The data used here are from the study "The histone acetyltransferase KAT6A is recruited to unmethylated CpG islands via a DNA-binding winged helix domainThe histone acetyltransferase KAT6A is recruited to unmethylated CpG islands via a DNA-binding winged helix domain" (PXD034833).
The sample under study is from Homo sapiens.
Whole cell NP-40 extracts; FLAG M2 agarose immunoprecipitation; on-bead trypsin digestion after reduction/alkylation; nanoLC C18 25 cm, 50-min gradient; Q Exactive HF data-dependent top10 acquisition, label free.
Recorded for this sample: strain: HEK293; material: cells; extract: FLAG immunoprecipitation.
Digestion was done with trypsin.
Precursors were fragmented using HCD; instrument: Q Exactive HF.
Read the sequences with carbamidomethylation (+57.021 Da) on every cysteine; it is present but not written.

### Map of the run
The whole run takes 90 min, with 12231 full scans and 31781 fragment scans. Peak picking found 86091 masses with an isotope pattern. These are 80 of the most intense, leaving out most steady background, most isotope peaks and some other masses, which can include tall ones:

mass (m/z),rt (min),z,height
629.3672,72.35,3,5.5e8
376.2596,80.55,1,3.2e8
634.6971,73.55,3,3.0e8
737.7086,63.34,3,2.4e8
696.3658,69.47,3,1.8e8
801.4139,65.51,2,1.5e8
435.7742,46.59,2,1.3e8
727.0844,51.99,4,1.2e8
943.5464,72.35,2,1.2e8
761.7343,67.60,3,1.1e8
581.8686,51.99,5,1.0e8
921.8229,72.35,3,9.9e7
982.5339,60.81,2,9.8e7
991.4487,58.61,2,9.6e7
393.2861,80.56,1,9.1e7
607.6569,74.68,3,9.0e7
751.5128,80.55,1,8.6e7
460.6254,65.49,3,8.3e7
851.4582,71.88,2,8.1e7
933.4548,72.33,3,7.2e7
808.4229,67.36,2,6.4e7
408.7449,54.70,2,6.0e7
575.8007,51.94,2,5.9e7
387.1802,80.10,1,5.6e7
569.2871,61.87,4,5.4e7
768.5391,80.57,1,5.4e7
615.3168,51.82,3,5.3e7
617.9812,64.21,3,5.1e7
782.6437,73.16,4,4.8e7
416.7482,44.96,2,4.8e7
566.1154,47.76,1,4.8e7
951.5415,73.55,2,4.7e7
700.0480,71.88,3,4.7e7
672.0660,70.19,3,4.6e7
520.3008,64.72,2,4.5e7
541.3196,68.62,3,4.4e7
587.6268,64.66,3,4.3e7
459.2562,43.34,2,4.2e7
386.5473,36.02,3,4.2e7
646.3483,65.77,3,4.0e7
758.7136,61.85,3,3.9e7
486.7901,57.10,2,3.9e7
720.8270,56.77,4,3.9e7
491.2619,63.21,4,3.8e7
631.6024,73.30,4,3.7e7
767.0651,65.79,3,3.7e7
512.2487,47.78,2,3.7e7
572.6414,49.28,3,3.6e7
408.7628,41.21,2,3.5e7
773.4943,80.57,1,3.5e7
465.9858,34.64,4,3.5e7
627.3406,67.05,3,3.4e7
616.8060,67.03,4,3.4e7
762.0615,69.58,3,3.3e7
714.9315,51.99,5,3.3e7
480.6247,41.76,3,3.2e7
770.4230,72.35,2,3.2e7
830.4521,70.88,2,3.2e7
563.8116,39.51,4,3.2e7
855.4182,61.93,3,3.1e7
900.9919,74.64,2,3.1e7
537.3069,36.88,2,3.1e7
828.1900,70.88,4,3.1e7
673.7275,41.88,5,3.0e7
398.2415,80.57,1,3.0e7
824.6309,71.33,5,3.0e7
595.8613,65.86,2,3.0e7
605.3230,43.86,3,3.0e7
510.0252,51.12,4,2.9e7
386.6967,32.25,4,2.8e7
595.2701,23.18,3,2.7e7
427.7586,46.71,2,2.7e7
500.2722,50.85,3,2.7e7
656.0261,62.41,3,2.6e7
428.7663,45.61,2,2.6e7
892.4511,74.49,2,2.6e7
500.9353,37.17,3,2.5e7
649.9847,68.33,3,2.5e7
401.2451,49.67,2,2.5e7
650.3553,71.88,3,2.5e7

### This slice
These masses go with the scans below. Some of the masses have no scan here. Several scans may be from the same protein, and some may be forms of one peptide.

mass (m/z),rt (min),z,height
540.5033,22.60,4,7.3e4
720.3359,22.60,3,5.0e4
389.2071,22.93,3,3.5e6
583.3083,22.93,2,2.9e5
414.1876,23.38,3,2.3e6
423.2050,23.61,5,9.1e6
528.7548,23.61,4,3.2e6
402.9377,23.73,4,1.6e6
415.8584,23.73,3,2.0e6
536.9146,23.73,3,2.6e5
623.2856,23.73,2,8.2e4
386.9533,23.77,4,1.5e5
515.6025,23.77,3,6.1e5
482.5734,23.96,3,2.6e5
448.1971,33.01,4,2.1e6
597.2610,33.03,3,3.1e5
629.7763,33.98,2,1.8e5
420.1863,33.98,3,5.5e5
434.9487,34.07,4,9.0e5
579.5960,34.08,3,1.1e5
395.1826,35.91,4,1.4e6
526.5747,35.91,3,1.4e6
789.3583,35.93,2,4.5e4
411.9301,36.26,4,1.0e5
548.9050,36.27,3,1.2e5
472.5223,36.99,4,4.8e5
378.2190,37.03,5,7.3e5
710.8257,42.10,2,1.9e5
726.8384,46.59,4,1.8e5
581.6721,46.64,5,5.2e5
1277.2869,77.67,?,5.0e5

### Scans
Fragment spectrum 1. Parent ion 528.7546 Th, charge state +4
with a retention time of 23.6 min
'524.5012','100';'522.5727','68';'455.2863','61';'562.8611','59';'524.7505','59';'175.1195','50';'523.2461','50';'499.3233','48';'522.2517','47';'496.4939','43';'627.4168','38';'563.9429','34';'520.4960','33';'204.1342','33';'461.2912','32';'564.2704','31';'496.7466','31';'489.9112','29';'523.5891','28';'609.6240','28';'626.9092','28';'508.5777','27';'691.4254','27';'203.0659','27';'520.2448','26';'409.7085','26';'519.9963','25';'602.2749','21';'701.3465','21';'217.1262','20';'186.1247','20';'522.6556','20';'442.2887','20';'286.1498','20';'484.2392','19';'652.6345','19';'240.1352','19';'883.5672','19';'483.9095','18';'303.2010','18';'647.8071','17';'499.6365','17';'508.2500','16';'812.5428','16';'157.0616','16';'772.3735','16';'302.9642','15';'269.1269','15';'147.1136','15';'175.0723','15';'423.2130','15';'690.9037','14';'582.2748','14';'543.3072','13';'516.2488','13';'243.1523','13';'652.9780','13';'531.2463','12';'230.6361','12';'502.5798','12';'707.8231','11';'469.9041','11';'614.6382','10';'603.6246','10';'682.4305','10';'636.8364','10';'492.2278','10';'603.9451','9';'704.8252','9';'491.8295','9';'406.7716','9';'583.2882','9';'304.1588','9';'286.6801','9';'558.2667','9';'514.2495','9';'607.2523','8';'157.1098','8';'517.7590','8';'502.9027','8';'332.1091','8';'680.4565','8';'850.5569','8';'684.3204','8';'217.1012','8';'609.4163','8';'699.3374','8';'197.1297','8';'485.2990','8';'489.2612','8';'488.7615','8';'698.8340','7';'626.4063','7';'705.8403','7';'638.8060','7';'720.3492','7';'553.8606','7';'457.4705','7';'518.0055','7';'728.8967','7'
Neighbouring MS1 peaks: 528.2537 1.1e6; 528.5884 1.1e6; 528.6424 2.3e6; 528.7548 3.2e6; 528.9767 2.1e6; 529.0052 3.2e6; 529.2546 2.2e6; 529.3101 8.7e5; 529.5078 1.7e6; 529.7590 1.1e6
Assigned peaks:
m/z 524.5012: parent-NH3 4+
m/z 524.7505: parent-NH3 4+ iso1
m/z 175.1195: y1
m/z 563.9429: y13 3+
m/z 609.6240: y14 3+
m/z 508.5777: b12 3+
m/z 409.7085: y6 2+
m/z 286.1498: b2
m/z 647.8071: b10 2+
m/z 269.1269: b2-NH3
m/z 423.2130: b3
m/z 582.2748: y9 2+
m/z 230.6361: y3 2+
m/z 502.5798: y11 3+
m/z 603.6246: b14 3+
m/z 583.2882: b9 2+
m/z 304.1588: y2
m/z 157.1098: y1-H2O
m/z 638.8060: b10-H2O 2+
m/z 457.4705: y14 4+
Call: ERHPSWRSEETQERER (confidence 0.99)

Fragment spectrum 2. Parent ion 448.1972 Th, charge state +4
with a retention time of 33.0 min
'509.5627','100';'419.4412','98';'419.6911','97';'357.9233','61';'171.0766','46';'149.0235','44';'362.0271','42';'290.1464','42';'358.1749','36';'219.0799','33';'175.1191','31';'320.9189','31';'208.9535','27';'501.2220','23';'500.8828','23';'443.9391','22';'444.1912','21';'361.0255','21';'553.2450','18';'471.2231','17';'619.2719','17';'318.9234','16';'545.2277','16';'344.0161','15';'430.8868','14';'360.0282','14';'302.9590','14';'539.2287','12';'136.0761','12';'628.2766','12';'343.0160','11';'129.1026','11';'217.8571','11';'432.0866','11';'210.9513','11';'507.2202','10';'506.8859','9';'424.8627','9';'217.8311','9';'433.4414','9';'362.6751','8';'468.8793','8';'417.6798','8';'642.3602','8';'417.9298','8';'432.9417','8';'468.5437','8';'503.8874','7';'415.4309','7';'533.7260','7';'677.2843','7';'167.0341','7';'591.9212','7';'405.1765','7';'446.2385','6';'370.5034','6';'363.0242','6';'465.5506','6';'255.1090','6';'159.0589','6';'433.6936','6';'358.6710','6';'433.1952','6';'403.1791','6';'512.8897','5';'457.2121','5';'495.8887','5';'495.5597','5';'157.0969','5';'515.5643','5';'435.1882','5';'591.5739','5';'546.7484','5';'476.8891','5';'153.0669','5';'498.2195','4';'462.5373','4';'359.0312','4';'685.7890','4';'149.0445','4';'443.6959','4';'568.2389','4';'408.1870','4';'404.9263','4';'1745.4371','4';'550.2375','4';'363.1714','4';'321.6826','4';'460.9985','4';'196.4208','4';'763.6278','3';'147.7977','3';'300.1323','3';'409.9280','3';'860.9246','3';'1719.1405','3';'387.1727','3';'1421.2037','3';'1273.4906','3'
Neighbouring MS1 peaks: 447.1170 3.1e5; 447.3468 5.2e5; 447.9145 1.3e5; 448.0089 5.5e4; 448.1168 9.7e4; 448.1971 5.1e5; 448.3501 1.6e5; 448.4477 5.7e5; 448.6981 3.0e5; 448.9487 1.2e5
Assigned peaks:
m/z 419.4412: y13 4+
m/z 419.6911: y13 4+ iso1
m/z 357.9233: y11 4+
m/z 290.1464: y2
m/z 358.1749: y11 4+ iso1
m/z 219.0799: a2
m/z 175.1191: y1
m/z 501.2220: b12 3+ iso1
m/z 500.8828: b12 3+
m/z 443.9391: parent-NH3 4+
m/z 444.1912: parent-NH3 4+ iso1
m/z 539.2287: b13 3+
m/z 136.0761: immonium Y
m/z 628.2766: y10-NH3 2+
m/z 424.8627: y10 3+
m/z 362.6751: y5 2+
m/z 533.7260: b9 2+
m/z 405.1765: y3
m/z 370.5034: y9 3+
m/z 546.7484: y9-NH3 2+
m/z 476.8891: y11 3+
m/z 462.5373: b11 3+
m/z 443.6959: parent-H2O 4+
m/z 568.2389: y4
m/z 408.1870: b10 3+
Call: DMDRYGGRDRYDDR (confidence 0.99)

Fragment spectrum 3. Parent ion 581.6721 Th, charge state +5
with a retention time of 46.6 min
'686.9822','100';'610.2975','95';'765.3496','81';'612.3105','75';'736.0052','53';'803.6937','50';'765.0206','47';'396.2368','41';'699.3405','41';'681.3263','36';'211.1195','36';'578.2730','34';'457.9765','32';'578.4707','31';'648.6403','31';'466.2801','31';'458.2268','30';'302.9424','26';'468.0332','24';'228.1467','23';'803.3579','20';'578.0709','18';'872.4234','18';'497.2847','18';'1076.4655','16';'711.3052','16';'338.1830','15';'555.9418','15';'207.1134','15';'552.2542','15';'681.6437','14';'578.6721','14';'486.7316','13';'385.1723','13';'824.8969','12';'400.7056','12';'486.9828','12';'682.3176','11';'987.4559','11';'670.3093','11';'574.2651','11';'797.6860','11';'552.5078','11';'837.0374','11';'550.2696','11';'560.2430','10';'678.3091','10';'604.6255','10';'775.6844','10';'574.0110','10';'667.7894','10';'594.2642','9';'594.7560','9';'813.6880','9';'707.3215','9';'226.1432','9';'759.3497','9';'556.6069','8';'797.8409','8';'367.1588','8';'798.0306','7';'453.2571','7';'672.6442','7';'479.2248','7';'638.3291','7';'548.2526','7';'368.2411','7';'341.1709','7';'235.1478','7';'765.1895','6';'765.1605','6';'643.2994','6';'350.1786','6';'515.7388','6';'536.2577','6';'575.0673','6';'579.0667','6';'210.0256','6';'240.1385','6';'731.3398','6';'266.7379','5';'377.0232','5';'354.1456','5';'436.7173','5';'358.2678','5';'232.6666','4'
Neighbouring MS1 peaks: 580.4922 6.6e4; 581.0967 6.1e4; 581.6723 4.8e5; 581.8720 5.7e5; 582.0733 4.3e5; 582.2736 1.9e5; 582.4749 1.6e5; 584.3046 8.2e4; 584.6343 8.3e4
Assigned peaks:
m/z 686.9822: y17 3+
m/z 610.2975: y15 3+
m/z 765.3496: y19 3+ iso1
m/z 612.3105: b6
m/z 736.0052: y18 3+
m/z 803.6937: y20 3+ iso1
m/z 765.0206: y19 3+
m/z 396.2368: b4
m/z 699.3405: b7
m/z 681.3263: b7-H2O
m/z 211.1195: b2-NH3
m/z 578.2730: parent-NH3 5+
m/z 578.4707: parent-NH3 5+ iso1
m/z 648.6403: y16 3+
m/z 466.2801: y3
m/z 228.1467: b2
m/z 803.3579: y20 3+
m/z 578.0709: parent-H2O 5+
m/z 872.4234: y7
m/z 497.2847: b5
m/z 1076.4655: b10
m/z 338.1830: y2
m/z 555.9418: y14 3+
m/z 578.6721: parent-NH3 5+ iso2
m/z 385.1723: internal-PATD
m/z 824.8969: y14-NH3 2+
m/z 682.3176: b7-NH3
m/z 987.4559: y8
m/z 837.0374: y21 3+
m/z 678.3091: b18 3+
m/z 813.6880: b22 3+
m/z 707.3215: b19 3+
m/z 638.3291: y5
m/z 368.2411: a4
m/z 341.1709: b7-H2O 2+
m/z 350.1786: b7 2+
m/z 240.1385: b5-H2O 2+
m/z 436.7173: y7 2+
Call: ARPATDSFDDYPPRRGDDSFGDKYR (confidence 0.99)

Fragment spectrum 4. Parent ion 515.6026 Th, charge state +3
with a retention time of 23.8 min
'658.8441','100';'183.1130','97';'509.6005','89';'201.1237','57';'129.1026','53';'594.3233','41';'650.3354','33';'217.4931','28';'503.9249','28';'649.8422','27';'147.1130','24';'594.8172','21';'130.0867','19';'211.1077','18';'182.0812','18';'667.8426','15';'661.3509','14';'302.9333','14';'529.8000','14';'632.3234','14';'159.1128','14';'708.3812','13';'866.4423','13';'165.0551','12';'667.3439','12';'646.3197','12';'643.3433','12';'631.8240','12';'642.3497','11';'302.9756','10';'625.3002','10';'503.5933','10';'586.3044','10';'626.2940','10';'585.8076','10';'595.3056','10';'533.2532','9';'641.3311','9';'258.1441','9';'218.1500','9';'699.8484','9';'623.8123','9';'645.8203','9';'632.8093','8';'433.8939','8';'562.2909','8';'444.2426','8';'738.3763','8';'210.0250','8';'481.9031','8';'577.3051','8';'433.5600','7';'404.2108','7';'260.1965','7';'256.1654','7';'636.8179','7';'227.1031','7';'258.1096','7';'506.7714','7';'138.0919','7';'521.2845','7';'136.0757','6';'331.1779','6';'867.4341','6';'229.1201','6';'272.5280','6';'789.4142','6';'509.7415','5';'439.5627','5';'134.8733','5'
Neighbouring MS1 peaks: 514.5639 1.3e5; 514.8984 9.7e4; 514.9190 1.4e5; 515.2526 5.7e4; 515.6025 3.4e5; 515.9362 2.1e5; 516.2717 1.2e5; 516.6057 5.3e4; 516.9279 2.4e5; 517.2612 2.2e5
Assigned peaks:
m/z 658.8441: y10 2+
m/z 509.6005: parent-H2O 3+
m/z 201.1237: a2
m/z 129.1026: y1-H2O
m/z 594.3233: y9 2+
m/z 650.3354: y10-NH3 2+
m/z 649.8422: y10-H2O 2+
m/z 147.1130: y1
m/z 130.0867: y1-NH3
m/z 211.1077: b2-H2O
m/z 661.3509: y5
m/z 529.8000: y8 2+
m/z 708.3812: y11 2+
m/z 866.4423: b7-H2O
m/z 643.3433: y5-H2O
m/z 625.3002: b5-H2O
m/z 586.3044: y9-NH3 2+ iso1
m/z 585.8076: y9-NH3 2+
m/z 533.2532: y4
m/z 258.1441: y2-H2O
m/z 699.8484: b11 2+
m/z 562.2909: b9-H2O 2+
m/z 738.3763: b6-H2O
m/z 404.2108: y3
m/z 258.1096: internal-EQ
m/z 506.7714: b8 2+
m/z 521.2845: y8-NH3 2+
m/z 331.1779: y5 2+
m/z 867.4341: b7-NH3
m/z 229.1201: b2
m/z 789.4142: y6
m/z 439.5627: y10 3+
Call: EVEERLQKEQEK (confidence 0.99)

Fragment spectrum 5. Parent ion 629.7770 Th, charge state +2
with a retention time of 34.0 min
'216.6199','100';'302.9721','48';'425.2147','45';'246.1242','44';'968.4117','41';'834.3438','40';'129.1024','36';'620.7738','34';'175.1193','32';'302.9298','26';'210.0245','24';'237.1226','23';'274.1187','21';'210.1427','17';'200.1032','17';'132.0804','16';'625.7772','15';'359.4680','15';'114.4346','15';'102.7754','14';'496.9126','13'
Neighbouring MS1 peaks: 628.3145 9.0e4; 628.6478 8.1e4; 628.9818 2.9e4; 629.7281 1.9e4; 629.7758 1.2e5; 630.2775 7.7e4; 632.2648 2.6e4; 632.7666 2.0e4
Assigned peaks:
m/z 425.2147: y3
m/z 246.1242: a2
m/z 968.4117: y8-NH3
m/z 834.3438: b7
m/z 620.7738: parent-H2O 2+
m/z 175.1193: y1
m/z 274.1187: b2
Call: SWSSRDDYSR (confidence 0.90)

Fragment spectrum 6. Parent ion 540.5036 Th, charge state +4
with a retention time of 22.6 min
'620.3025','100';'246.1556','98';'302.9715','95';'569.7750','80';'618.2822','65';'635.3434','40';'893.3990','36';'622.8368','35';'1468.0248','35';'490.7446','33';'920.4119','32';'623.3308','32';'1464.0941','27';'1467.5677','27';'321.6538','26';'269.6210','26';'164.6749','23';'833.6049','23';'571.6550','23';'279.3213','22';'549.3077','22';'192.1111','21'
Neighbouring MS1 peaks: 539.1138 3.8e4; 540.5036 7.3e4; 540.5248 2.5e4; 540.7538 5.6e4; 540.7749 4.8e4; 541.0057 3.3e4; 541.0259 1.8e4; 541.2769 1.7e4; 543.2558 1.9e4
Assigned peaks:
m/z 620.3025: y12 2+
m/z 246.1556: y2
m/z 569.7750: y11 2+
m/z 618.2822: b6
m/z 490.7446: y9 2+
m/z 920.4119: b9
Call: SRTGSESSQTGTSTTSSRN[+0.9840]AR (confidence 0.90)

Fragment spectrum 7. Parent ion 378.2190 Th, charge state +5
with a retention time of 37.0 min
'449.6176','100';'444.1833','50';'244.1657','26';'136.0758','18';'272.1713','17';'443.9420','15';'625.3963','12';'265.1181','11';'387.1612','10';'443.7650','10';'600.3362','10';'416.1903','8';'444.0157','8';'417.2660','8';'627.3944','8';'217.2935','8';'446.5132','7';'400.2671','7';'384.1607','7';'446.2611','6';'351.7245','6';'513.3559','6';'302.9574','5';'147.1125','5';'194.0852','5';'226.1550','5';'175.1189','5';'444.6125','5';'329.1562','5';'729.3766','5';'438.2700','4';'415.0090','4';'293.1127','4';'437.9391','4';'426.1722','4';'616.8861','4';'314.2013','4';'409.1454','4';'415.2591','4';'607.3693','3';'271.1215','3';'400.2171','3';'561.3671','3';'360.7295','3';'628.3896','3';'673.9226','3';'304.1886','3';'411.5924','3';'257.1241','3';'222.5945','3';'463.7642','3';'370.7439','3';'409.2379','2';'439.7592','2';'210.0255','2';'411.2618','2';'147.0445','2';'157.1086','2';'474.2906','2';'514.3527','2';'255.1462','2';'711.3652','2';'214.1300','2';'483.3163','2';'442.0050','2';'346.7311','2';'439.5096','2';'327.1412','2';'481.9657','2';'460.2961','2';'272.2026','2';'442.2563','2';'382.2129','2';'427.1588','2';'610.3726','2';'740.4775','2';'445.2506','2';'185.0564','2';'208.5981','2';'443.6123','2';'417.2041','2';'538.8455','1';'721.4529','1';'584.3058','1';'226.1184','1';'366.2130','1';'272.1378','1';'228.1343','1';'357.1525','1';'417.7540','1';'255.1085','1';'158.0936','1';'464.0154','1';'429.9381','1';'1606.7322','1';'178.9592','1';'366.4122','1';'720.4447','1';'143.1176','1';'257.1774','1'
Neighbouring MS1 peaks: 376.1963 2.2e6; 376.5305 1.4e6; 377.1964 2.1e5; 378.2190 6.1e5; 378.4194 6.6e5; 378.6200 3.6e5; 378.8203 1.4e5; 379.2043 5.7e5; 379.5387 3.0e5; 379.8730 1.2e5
Assigned peaks:
m/z 449.6176: y11 3+
m/z 444.1833: b4
m/z 272.1713: y2
m/z 625.3963: y10 2+
m/z 387.1612: b3
m/z 416.1903: a4
m/z 417.2660: y10 3+
m/z 627.3944: y5
m/z 400.2671: y3
m/z 513.3559: y4
m/z 194.0852: b3 2+
m/z 226.1550: internal-PK
m/z 175.1189: y1
m/z 329.1562: internal-DRG
m/z 426.1722: b4-H2O
m/z 616.8861: y10-NH3 2+
m/z 314.2013: y5 2+
m/z 607.3693: internal-PQRPK
m/z 271.1215: b5 2+
m/z 561.3671: y9 2+
m/z 673.9226: y11 2+
m/z 222.5945: b4 2+
m/z 370.7439: y6 2+
m/z 157.1086: y1-H2O
m/z 255.1462: y2-NH3
m/z 214.1300: internal-RG
m/z 483.3163: y8 2+
m/z 481.9657: y12 3+
m/z 427.1588: b4-NH3
m/z 610.3726: y5-NH3
m/z 740.4775: y6
m/z 226.1184: internal-PQ
m/z 272.1378: internal-DR
m/z 228.1343: internal-LN
m/z 158.0936: y1-NH3
m/z 257.1774: y4 2+
Call: DDRGPPQRPKLNLKPR (confidence 0.95)

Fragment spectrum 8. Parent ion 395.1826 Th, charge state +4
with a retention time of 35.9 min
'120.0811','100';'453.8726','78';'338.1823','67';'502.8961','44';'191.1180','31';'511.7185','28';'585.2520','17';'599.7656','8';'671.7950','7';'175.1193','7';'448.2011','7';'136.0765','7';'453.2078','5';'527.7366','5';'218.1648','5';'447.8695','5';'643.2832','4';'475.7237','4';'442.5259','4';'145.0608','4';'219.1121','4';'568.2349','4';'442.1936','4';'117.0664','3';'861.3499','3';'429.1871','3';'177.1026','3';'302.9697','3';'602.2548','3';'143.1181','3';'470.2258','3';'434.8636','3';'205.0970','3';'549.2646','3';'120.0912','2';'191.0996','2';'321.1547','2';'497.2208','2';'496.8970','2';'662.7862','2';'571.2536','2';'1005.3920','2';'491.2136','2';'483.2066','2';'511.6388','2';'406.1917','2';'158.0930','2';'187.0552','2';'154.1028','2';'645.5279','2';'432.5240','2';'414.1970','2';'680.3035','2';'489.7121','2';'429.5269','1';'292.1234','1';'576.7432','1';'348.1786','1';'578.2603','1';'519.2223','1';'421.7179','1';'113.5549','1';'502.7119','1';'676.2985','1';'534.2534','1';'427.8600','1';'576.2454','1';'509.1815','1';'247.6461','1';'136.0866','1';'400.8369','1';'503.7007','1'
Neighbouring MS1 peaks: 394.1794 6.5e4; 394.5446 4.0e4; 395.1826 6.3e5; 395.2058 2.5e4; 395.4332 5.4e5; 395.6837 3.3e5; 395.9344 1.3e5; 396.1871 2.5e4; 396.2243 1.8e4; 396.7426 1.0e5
Assigned peaks:
m/z 120.0811: immonium F
m/z 453.8726: y11 3+
m/z 338.1823: y2
m/z 502.8961: y12 3+
m/z 191.1180: a2
m/z 599.7656: y9-NH3 2+
m/z 671.7950: y11-NH3 2+
m/z 175.1193: y1
m/z 136.0765: immonium Y
m/z 453.2078: y3
m/z 643.2832: y10-NH3 2+
m/z 145.0608: internal-GS
m/z 219.1121: b2
m/z 568.2349: y4
m/z 117.0664: internal-GS-CO
m/z 177.1026: internal-FG-CO
m/z 434.8636: y10 3+
m/z 205.0970: internal-FG
m/z 321.1547: y2-NH3
m/z 571.2536: y8-NH3 2+
m/z 158.0930: y1-NH3
m/z 680.3035: y11 2+
Call: AFGSGYRRDDDYR (confidence 0.99)

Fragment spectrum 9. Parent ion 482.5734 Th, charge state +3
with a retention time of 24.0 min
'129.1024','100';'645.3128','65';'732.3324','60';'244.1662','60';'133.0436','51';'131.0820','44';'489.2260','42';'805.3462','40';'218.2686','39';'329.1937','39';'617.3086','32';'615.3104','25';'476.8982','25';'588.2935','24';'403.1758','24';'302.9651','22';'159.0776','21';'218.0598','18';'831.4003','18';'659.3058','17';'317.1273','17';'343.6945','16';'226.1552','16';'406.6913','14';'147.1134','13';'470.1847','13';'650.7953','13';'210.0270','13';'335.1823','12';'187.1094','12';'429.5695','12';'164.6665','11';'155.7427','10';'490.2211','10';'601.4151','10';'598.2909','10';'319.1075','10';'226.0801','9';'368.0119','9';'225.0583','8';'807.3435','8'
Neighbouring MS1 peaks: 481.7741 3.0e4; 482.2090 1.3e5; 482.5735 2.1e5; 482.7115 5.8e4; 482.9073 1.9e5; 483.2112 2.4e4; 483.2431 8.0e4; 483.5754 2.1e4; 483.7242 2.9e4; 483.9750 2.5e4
Assigned peaks:
m/z 129.1024: y1-H2O
m/z 732.3324: y7
m/z 244.1662: y2
m/z 617.3086: y6
m/z 615.3104: b5
m/z 476.8982: parent-NH3 3+
m/z 831.4003: y8
m/z 659.3058: y12 2+
m/z 317.1273: internal-MNA
m/z 226.1552: y2-H2O
m/z 406.6913: b7-NH3 2+
m/z 147.1134: y1
m/z 470.1847: b4-NH3
m/z 650.7953: y12-NH3 2+
m/z 598.2909: b5-NH3
Call: KDENKVDGMNAPK (confidence 0.99)
Looks chimeric with: SACGVCPGR (2+, m/z 482.21): b2 159.0776, b3 319.1075, y3 329.1937, y4 489.2260, y5 588.2935, y6 645.3128, y7 805.3462

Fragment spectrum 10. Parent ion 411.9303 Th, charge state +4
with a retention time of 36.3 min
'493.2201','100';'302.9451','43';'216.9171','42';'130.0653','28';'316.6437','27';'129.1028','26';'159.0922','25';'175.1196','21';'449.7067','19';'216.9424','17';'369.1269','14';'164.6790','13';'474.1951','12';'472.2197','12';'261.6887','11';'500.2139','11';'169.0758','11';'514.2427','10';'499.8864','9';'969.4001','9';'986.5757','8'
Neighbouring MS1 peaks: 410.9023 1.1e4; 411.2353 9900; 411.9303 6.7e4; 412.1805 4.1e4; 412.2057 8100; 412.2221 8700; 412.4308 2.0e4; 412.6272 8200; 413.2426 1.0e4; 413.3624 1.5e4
Assigned peaks:
m/z 493.2201: y8 2+
m/z 159.0922: immonium W
m/z 175.1196: y1
m/z 449.7067: y7 2+
m/z 474.1951: b4
m/z 472.2197: y11 3+
Call: DDRSWSSRDDYSR (confidence 0.90)

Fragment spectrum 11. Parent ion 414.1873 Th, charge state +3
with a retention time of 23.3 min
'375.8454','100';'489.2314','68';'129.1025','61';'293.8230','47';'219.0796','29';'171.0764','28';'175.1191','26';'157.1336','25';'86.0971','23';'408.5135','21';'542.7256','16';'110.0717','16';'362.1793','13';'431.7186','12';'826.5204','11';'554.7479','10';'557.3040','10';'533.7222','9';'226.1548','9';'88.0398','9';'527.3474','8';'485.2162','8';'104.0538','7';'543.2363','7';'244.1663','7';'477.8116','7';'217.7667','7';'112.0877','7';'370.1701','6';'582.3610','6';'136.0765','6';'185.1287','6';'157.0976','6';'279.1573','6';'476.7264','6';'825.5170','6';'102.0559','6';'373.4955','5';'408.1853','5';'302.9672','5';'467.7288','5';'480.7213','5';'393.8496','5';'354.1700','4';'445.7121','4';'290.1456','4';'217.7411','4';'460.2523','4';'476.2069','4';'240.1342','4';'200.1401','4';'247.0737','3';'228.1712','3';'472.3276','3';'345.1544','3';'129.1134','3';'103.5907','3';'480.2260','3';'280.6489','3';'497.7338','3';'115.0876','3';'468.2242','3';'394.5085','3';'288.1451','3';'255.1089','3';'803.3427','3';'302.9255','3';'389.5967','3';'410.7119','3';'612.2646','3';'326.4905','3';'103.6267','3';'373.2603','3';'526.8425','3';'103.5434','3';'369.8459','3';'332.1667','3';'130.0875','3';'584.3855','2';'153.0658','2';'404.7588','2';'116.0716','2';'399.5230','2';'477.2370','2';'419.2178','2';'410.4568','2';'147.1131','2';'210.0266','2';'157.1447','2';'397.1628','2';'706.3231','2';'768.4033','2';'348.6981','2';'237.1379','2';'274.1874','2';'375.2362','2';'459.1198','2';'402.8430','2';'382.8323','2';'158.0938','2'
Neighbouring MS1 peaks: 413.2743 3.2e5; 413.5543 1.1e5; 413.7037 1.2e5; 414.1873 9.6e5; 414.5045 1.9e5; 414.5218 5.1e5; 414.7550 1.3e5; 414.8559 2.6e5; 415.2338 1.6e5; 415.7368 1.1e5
Compared with scan 2, the neutral mass is about 549.22 Da lighter. Shared peaks include scan 2's b9 2+, y1 and y2. Shifted by that mass, divided by the ion's charge: scan 2's y11 3+ to 293.8230 (y7 3+ here).
Assigned peaks:
m/z 375.8454: y9 3+
m/z 489.2314: y8-NH3 2+
m/z 293.8230: y7 3+
m/z 219.0796: a2
m/z 175.1191: y1
m/z 408.5135: parent-NH3 3+
m/z 362.1793: y6 2+
m/z 431.7186: y7-NH3 2+
m/z 554.7479: y9-NH3 2+
m/z 533.7222: b9 2+
m/z 88.0398: a1
m/z 104.0538: immonium M
m/z 112.0877: immonium R-NH3
m/z 136.0765: immonium Y
m/z 408.1853: parent-H2O 3+
m/z 290.1456: y2
m/z 476.2069: b8 2+
m/z 247.0737: b2
m/z 129.1134: immonium R
m/z 280.6489: y5 2+
m/z 332.1667: y8 3+
m/z 706.3231: y6-NH3
m/z 158.0938: y1-NH3
Call: DMDRYGGRDR (confidence 0.90)

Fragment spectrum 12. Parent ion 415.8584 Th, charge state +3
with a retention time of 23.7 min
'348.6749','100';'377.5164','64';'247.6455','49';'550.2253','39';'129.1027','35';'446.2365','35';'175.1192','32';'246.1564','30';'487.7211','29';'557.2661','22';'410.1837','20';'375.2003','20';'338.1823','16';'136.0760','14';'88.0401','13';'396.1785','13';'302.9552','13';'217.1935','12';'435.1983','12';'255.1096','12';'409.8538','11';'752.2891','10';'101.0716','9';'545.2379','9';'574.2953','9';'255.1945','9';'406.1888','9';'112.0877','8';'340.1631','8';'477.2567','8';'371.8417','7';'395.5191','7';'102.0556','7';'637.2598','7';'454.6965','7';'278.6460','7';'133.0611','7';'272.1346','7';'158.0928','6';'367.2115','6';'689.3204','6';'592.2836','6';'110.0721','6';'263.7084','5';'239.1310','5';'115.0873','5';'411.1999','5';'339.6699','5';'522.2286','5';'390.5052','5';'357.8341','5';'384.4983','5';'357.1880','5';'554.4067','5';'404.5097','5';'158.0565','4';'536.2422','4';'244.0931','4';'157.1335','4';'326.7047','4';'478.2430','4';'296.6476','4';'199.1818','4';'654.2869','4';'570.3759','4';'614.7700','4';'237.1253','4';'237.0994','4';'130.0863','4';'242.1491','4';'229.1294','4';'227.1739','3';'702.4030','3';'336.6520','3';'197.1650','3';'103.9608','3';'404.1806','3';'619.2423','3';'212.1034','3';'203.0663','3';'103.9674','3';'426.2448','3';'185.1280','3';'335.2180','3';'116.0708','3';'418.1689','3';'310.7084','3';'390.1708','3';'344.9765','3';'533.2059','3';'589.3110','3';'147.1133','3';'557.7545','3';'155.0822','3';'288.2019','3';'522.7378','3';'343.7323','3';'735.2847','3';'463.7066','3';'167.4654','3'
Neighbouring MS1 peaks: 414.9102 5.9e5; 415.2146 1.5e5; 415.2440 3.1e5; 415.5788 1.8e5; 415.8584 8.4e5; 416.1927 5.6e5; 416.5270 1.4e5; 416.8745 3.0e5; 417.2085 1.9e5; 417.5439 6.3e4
Assigned peaks:
m/z 348.6749: y5 2+
m/z 377.5164: y8 3+
m/z 247.6455: y3 2+
m/z 550.2253: b4
m/z 175.1192: y1
m/z 487.7211: y7 2+
m/z 410.1837: parent-NH3 3+
m/z 338.1823: y2
m/z 136.0760: immonium Y
m/z 88.0401: a1
m/z 435.1983: b3
m/z 255.1096: b2-NH3
m/z 409.8538: parent-H2O 3+
m/z 752.2891: b6
m/z 406.1888: y6 2+
m/z 112.0877: immonium R-NH3
m/z 340.1631: y5-NH3 2+
m/z 477.2567: y3-NH3
m/z 637.2598: b5
m/z 454.6965: b7 2+
m/z 272.1346: b2
m/z 158.0928: y1-NH3
m/z 592.2836: y4-NH3
m/z 239.1310: y3-NH3 2+
m/z 339.6699: y5-H2O 2+
m/z 522.2286: a4
m/z 296.6476: y4-NH3 2+
m/z 619.2423: b5-H2O
m/z 203.0663: internal-DS
m/z 418.1689: b3-NH3
Call: DRYDSDRYR (confidence 0.99)

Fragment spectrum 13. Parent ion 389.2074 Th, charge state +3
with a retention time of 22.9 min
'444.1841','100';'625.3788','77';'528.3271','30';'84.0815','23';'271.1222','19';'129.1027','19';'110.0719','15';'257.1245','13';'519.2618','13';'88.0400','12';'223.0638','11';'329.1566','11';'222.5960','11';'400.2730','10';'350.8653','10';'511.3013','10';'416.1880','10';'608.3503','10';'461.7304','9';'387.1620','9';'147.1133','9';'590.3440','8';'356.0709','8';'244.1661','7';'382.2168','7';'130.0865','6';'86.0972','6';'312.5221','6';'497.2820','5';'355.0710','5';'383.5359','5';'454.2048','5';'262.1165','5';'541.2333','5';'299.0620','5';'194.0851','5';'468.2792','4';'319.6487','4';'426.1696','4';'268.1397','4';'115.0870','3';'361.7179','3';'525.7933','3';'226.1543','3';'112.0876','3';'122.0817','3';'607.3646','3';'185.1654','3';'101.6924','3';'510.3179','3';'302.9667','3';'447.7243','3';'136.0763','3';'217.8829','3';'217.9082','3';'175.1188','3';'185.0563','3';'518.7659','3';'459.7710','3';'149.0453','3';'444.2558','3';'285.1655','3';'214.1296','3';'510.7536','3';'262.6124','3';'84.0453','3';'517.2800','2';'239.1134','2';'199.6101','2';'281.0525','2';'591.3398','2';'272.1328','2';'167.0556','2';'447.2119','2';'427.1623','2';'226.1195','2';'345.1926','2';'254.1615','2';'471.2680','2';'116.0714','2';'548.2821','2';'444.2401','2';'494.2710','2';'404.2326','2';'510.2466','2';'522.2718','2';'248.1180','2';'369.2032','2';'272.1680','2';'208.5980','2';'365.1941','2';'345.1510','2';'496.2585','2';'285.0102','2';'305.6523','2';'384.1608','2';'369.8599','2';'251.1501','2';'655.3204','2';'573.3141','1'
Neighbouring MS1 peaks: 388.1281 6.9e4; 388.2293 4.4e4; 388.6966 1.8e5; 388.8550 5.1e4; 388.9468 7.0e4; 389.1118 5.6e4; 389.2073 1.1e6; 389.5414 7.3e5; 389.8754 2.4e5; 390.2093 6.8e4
Relative to scan 7, the neutral mass is about 721.46 Da lighter. Recurring here: that scan's b3, b3 2+, b4, b4 2+ and b5 2+.
Assigned peaks:
m/z 444.1841: b4
m/z 625.3788: y5
m/z 528.3271: y4
m/z 84.0815: immonium K-NH3
m/z 271.1222: b5 2+
m/z 129.1027: y1-H2O
m/z 88.0400: a1
m/z 329.1566: internal-DRG
m/z 222.5960: b4 2+
m/z 400.2730: y3
m/z 350.8653: y9 3+
m/z 511.3013: y4-NH3
m/z 416.1880: a4
m/z 608.3503: y5-NH3
m/z 461.7304: b8 2+
m/z 387.1620: b3
m/z 147.1133: y1
m/z 244.1661: y2
m/z 130.0865: y1-NH3
m/z 312.5221: y8 3+
m/z 383.5359: parent-NH3 3+
m/z 262.1165: b5-H2O 2+
m/z 541.2333: b5
m/z 194.0851: b3 2+
m/z 468.2792: y8 2+
m/z 319.6487: b6 2+
m/z 426.1696: b4-H2O
m/z 361.7179: y6 2+
m/z 525.7933: y9 2+
m/z 226.1543: y2-H2O
m/z 112.0876: immonium R-NH3
m/z 510.3179: y4-H2O
m/z 459.7710: y8-NH3 2+
m/z 285.1655: internal-QR
m/z 214.1296: internal-RG
m/z 262.6124: b5-NH3 2+
m/z 84.0453: immonium Q-NH3
m/z 517.2800: y9-NH3 2+
m/z 427.1623: b4-NH3
m/z 226.1195: internal-PQ
m/z 254.1615: internal-RP
Call: DDRGPPQRPK (confidence 0.99)

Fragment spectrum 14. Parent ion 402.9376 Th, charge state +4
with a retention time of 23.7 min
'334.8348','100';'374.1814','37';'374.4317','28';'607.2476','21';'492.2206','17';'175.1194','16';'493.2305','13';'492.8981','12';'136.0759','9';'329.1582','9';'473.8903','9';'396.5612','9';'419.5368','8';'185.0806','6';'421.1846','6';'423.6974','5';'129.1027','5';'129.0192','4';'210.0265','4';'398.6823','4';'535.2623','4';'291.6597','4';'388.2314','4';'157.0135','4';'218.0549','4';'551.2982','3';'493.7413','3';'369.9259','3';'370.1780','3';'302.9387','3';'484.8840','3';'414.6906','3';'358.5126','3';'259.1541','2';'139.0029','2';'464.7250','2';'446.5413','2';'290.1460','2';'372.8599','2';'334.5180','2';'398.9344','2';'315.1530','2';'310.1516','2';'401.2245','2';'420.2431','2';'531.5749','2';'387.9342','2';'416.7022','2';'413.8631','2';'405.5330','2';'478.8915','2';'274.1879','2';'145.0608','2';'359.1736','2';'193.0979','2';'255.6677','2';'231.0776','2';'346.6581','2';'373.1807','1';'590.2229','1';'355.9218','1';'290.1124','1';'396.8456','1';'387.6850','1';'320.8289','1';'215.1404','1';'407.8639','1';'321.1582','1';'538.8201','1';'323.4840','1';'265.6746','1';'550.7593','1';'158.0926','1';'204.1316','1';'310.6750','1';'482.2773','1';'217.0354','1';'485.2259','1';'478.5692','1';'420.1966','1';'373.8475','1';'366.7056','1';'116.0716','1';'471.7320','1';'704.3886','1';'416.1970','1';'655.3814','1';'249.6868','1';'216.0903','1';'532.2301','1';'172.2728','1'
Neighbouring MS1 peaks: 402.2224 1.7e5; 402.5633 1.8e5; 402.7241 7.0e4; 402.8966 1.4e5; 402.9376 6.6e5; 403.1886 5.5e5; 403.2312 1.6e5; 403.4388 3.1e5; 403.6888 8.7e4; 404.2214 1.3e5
Assigned peaks:
m/z 334.8348: y8 3+
m/z 374.1814: y12 4+
m/z 374.4317: y12 4+ iso1
m/z 607.2476: b5
m/z 492.2206: b4
m/z 175.1194: y1
m/z 493.2305: y8-NH3 2+
m/z 136.0759: immonium Y
m/z 329.1582: internal-RDG
m/z 421.1846: y3
m/z 398.6823: parent-NH3 4+
m/z 358.5126: b9 3+
m/z 464.7250: y7-NH3 2+
m/z 290.1460: y2
m/z 398.9344: parent-NH3 4+ iso1
m/z 145.0608: a2
m/z 346.6581: y5 2+
m/z 373.1807: y9 3+
m/z 590.2229: b5-NH3
m/z 158.0926: y1-NH3
m/z 416.1970: y6-NH3 2+
Call: DGYRDGPRRDMDR (confidence 0.98)

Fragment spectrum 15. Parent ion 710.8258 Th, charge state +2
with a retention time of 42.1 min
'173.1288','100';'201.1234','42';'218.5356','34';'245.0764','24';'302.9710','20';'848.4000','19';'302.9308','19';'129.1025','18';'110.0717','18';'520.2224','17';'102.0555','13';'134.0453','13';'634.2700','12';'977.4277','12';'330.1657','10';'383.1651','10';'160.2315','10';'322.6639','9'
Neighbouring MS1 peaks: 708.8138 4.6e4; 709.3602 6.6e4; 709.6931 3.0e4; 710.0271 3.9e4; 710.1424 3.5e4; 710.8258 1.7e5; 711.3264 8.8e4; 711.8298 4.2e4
Assigned peaks:
m/z 173.1288: a2
m/z 201.1234: b2
m/z 245.0764: y2-H2O
m/z 848.4000: y7
m/z 520.2224: y4
m/z 102.0555: immonium E
m/z 134.0453: y1
m/z 634.2700: y5
m/z 977.4277: y8
m/z 330.1657: b3
Call: SLENETLNKEED (confidence 0.99)

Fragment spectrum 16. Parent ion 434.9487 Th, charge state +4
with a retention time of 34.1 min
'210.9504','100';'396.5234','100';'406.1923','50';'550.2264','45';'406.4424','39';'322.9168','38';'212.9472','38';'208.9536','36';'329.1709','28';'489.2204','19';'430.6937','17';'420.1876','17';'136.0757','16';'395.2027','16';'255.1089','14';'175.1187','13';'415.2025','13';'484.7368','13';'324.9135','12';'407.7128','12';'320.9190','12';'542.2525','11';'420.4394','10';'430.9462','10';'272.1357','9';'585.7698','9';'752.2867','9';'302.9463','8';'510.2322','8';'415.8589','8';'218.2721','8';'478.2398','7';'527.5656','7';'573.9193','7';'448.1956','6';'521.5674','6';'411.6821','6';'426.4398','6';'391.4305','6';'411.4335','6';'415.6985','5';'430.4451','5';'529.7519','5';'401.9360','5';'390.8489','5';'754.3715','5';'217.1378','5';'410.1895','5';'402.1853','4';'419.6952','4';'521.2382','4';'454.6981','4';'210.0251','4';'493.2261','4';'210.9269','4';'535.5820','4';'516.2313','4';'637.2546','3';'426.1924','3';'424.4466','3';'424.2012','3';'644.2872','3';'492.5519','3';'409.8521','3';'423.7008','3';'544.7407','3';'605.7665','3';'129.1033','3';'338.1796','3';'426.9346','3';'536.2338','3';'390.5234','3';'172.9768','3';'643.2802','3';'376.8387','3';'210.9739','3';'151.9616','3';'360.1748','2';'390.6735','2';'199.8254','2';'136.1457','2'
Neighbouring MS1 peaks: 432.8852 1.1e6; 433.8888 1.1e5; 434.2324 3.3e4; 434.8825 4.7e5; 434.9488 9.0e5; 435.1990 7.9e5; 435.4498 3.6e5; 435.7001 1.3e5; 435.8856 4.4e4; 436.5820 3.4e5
Against scan 12, this peptide measures about 491.21 Da heavier. Recurring here: scan 12's b2, b4, b5, b6, b7 2+, y1 and y2.
Assigned peaks:
m/z 396.5234: y9 3+
m/z 406.1923: y6-H2O 2+
m/z 550.2264: b4
m/z 329.1709: y7 3+
m/z 489.2204: y11 3+
m/z 430.6937: parent-NH3 4+
m/z 136.0757: immonium Y
m/z 395.2027: y3
m/z 255.1089: b2-NH3
m/z 175.1187: y1
m/z 415.2025: y6 2+
m/z 484.7368: y7-NH3 2+
m/z 542.2525: y8-NH3 2+
m/z 430.9462: parent-NH3 4+ iso1
m/z 272.1357: b2
m/z 585.7698: y9-NH3 2+
m/z 752.2867: b6
m/z 510.2322: y4
m/z 448.1956: b10 3+
m/z 521.5674: b12 3+
m/z 430.4451: parent-H2O 4+
m/z 410.1895: b9 3+ iso1
m/z 454.6981: b7 2+
m/z 637.2546: b5
m/z 409.8521: b9 3+
m/z 605.7665: b9-NH3 2+
m/z 338.1796: y2
m/z 536.2338: b8 2+
m/z 643.2802: y10-NH3 2+
Call: DRYDSDRYRDGYR (confidence 0.99)

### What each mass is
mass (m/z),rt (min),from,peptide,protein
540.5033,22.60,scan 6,SRTGSESSQTGTSTTSSRN[+0.9840]AR,EIF4B
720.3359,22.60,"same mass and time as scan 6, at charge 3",SRTGSESSQTGTSTTSSRN[+0.9840]AR,EIF4B
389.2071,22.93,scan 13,DDRGPPQRPK,EIF4B
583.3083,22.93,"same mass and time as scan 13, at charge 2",DDRGPPQRPK,EIF4B
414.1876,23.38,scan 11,DMDRYGGRDR,EIF4B
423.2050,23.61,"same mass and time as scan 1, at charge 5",ERHPSWRSEETQERER,EIF4B
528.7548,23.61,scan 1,ERHPSWRSEETQERER,EIF4B
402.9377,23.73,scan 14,DGYRDGPRRDMDR,EIF4B
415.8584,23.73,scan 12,DRYDSDRYR,EIF4B
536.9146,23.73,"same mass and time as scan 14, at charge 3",DGYRDGPRRDMDR,EIF4B
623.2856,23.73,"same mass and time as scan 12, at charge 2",DRYDSDRYR,EIF4B
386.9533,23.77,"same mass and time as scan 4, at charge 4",EVEERLQKEQEK,EIF4B
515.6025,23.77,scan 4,EVEERLQKEQEK,EIF4B
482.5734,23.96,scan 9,KDENKVDGMNAPK,EIF4B
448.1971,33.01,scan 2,DMDRYGGRDRYDDR,EIF4B
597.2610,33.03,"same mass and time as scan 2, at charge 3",DMDRYGGRDRYDDR,EIF4B
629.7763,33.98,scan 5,SWSSRDDYSR,EIF4B
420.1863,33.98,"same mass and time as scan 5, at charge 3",SWSSRDDYSR,EIF4B
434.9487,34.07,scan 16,DRYDSDRYRDGYR,EIF4B
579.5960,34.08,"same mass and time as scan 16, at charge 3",DRYDSDRYRDGYR,EIF4B
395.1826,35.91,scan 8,AFGSGYRRDDDYR,EIF4B
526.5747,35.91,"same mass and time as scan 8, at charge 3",AFGSGYRRDDDYR,EIF4B
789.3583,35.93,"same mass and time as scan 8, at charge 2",AFGSGYRRDDDYR,EIF4B
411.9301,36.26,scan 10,DDRSWSSRDDYSR,EIF4B
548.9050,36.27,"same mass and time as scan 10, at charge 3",DDRSWSSRDDYSR,EIF4B
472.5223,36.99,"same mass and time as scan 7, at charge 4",DDRGPPQRPKLNLKPR,EIF4B
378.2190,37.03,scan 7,DDRGPPQRPKLNLKPR,EIF4B
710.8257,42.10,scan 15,SLENETLNKEED,EIF4B
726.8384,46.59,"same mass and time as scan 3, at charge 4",ARPATDSFDDYPPRRGDDSFGDKYR,EIF4B
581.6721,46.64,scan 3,ARPATDSFDDYPPRRGDDSFGDKYR,EIF4B
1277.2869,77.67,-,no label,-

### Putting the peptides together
- Scans 1, 2, 3, 4, 5, 6, 7, 8, 9, 10, 11, 12, 13, 14, 15 and 16: 16 peptides of Eukaryotic translation initiation factor 4B (EIF4B, P23588). These scans cover residues 201-261, 280-292, 306-318, 324-339, 375-386, 402-438, 445-456 and 525-537 of its 611 residues.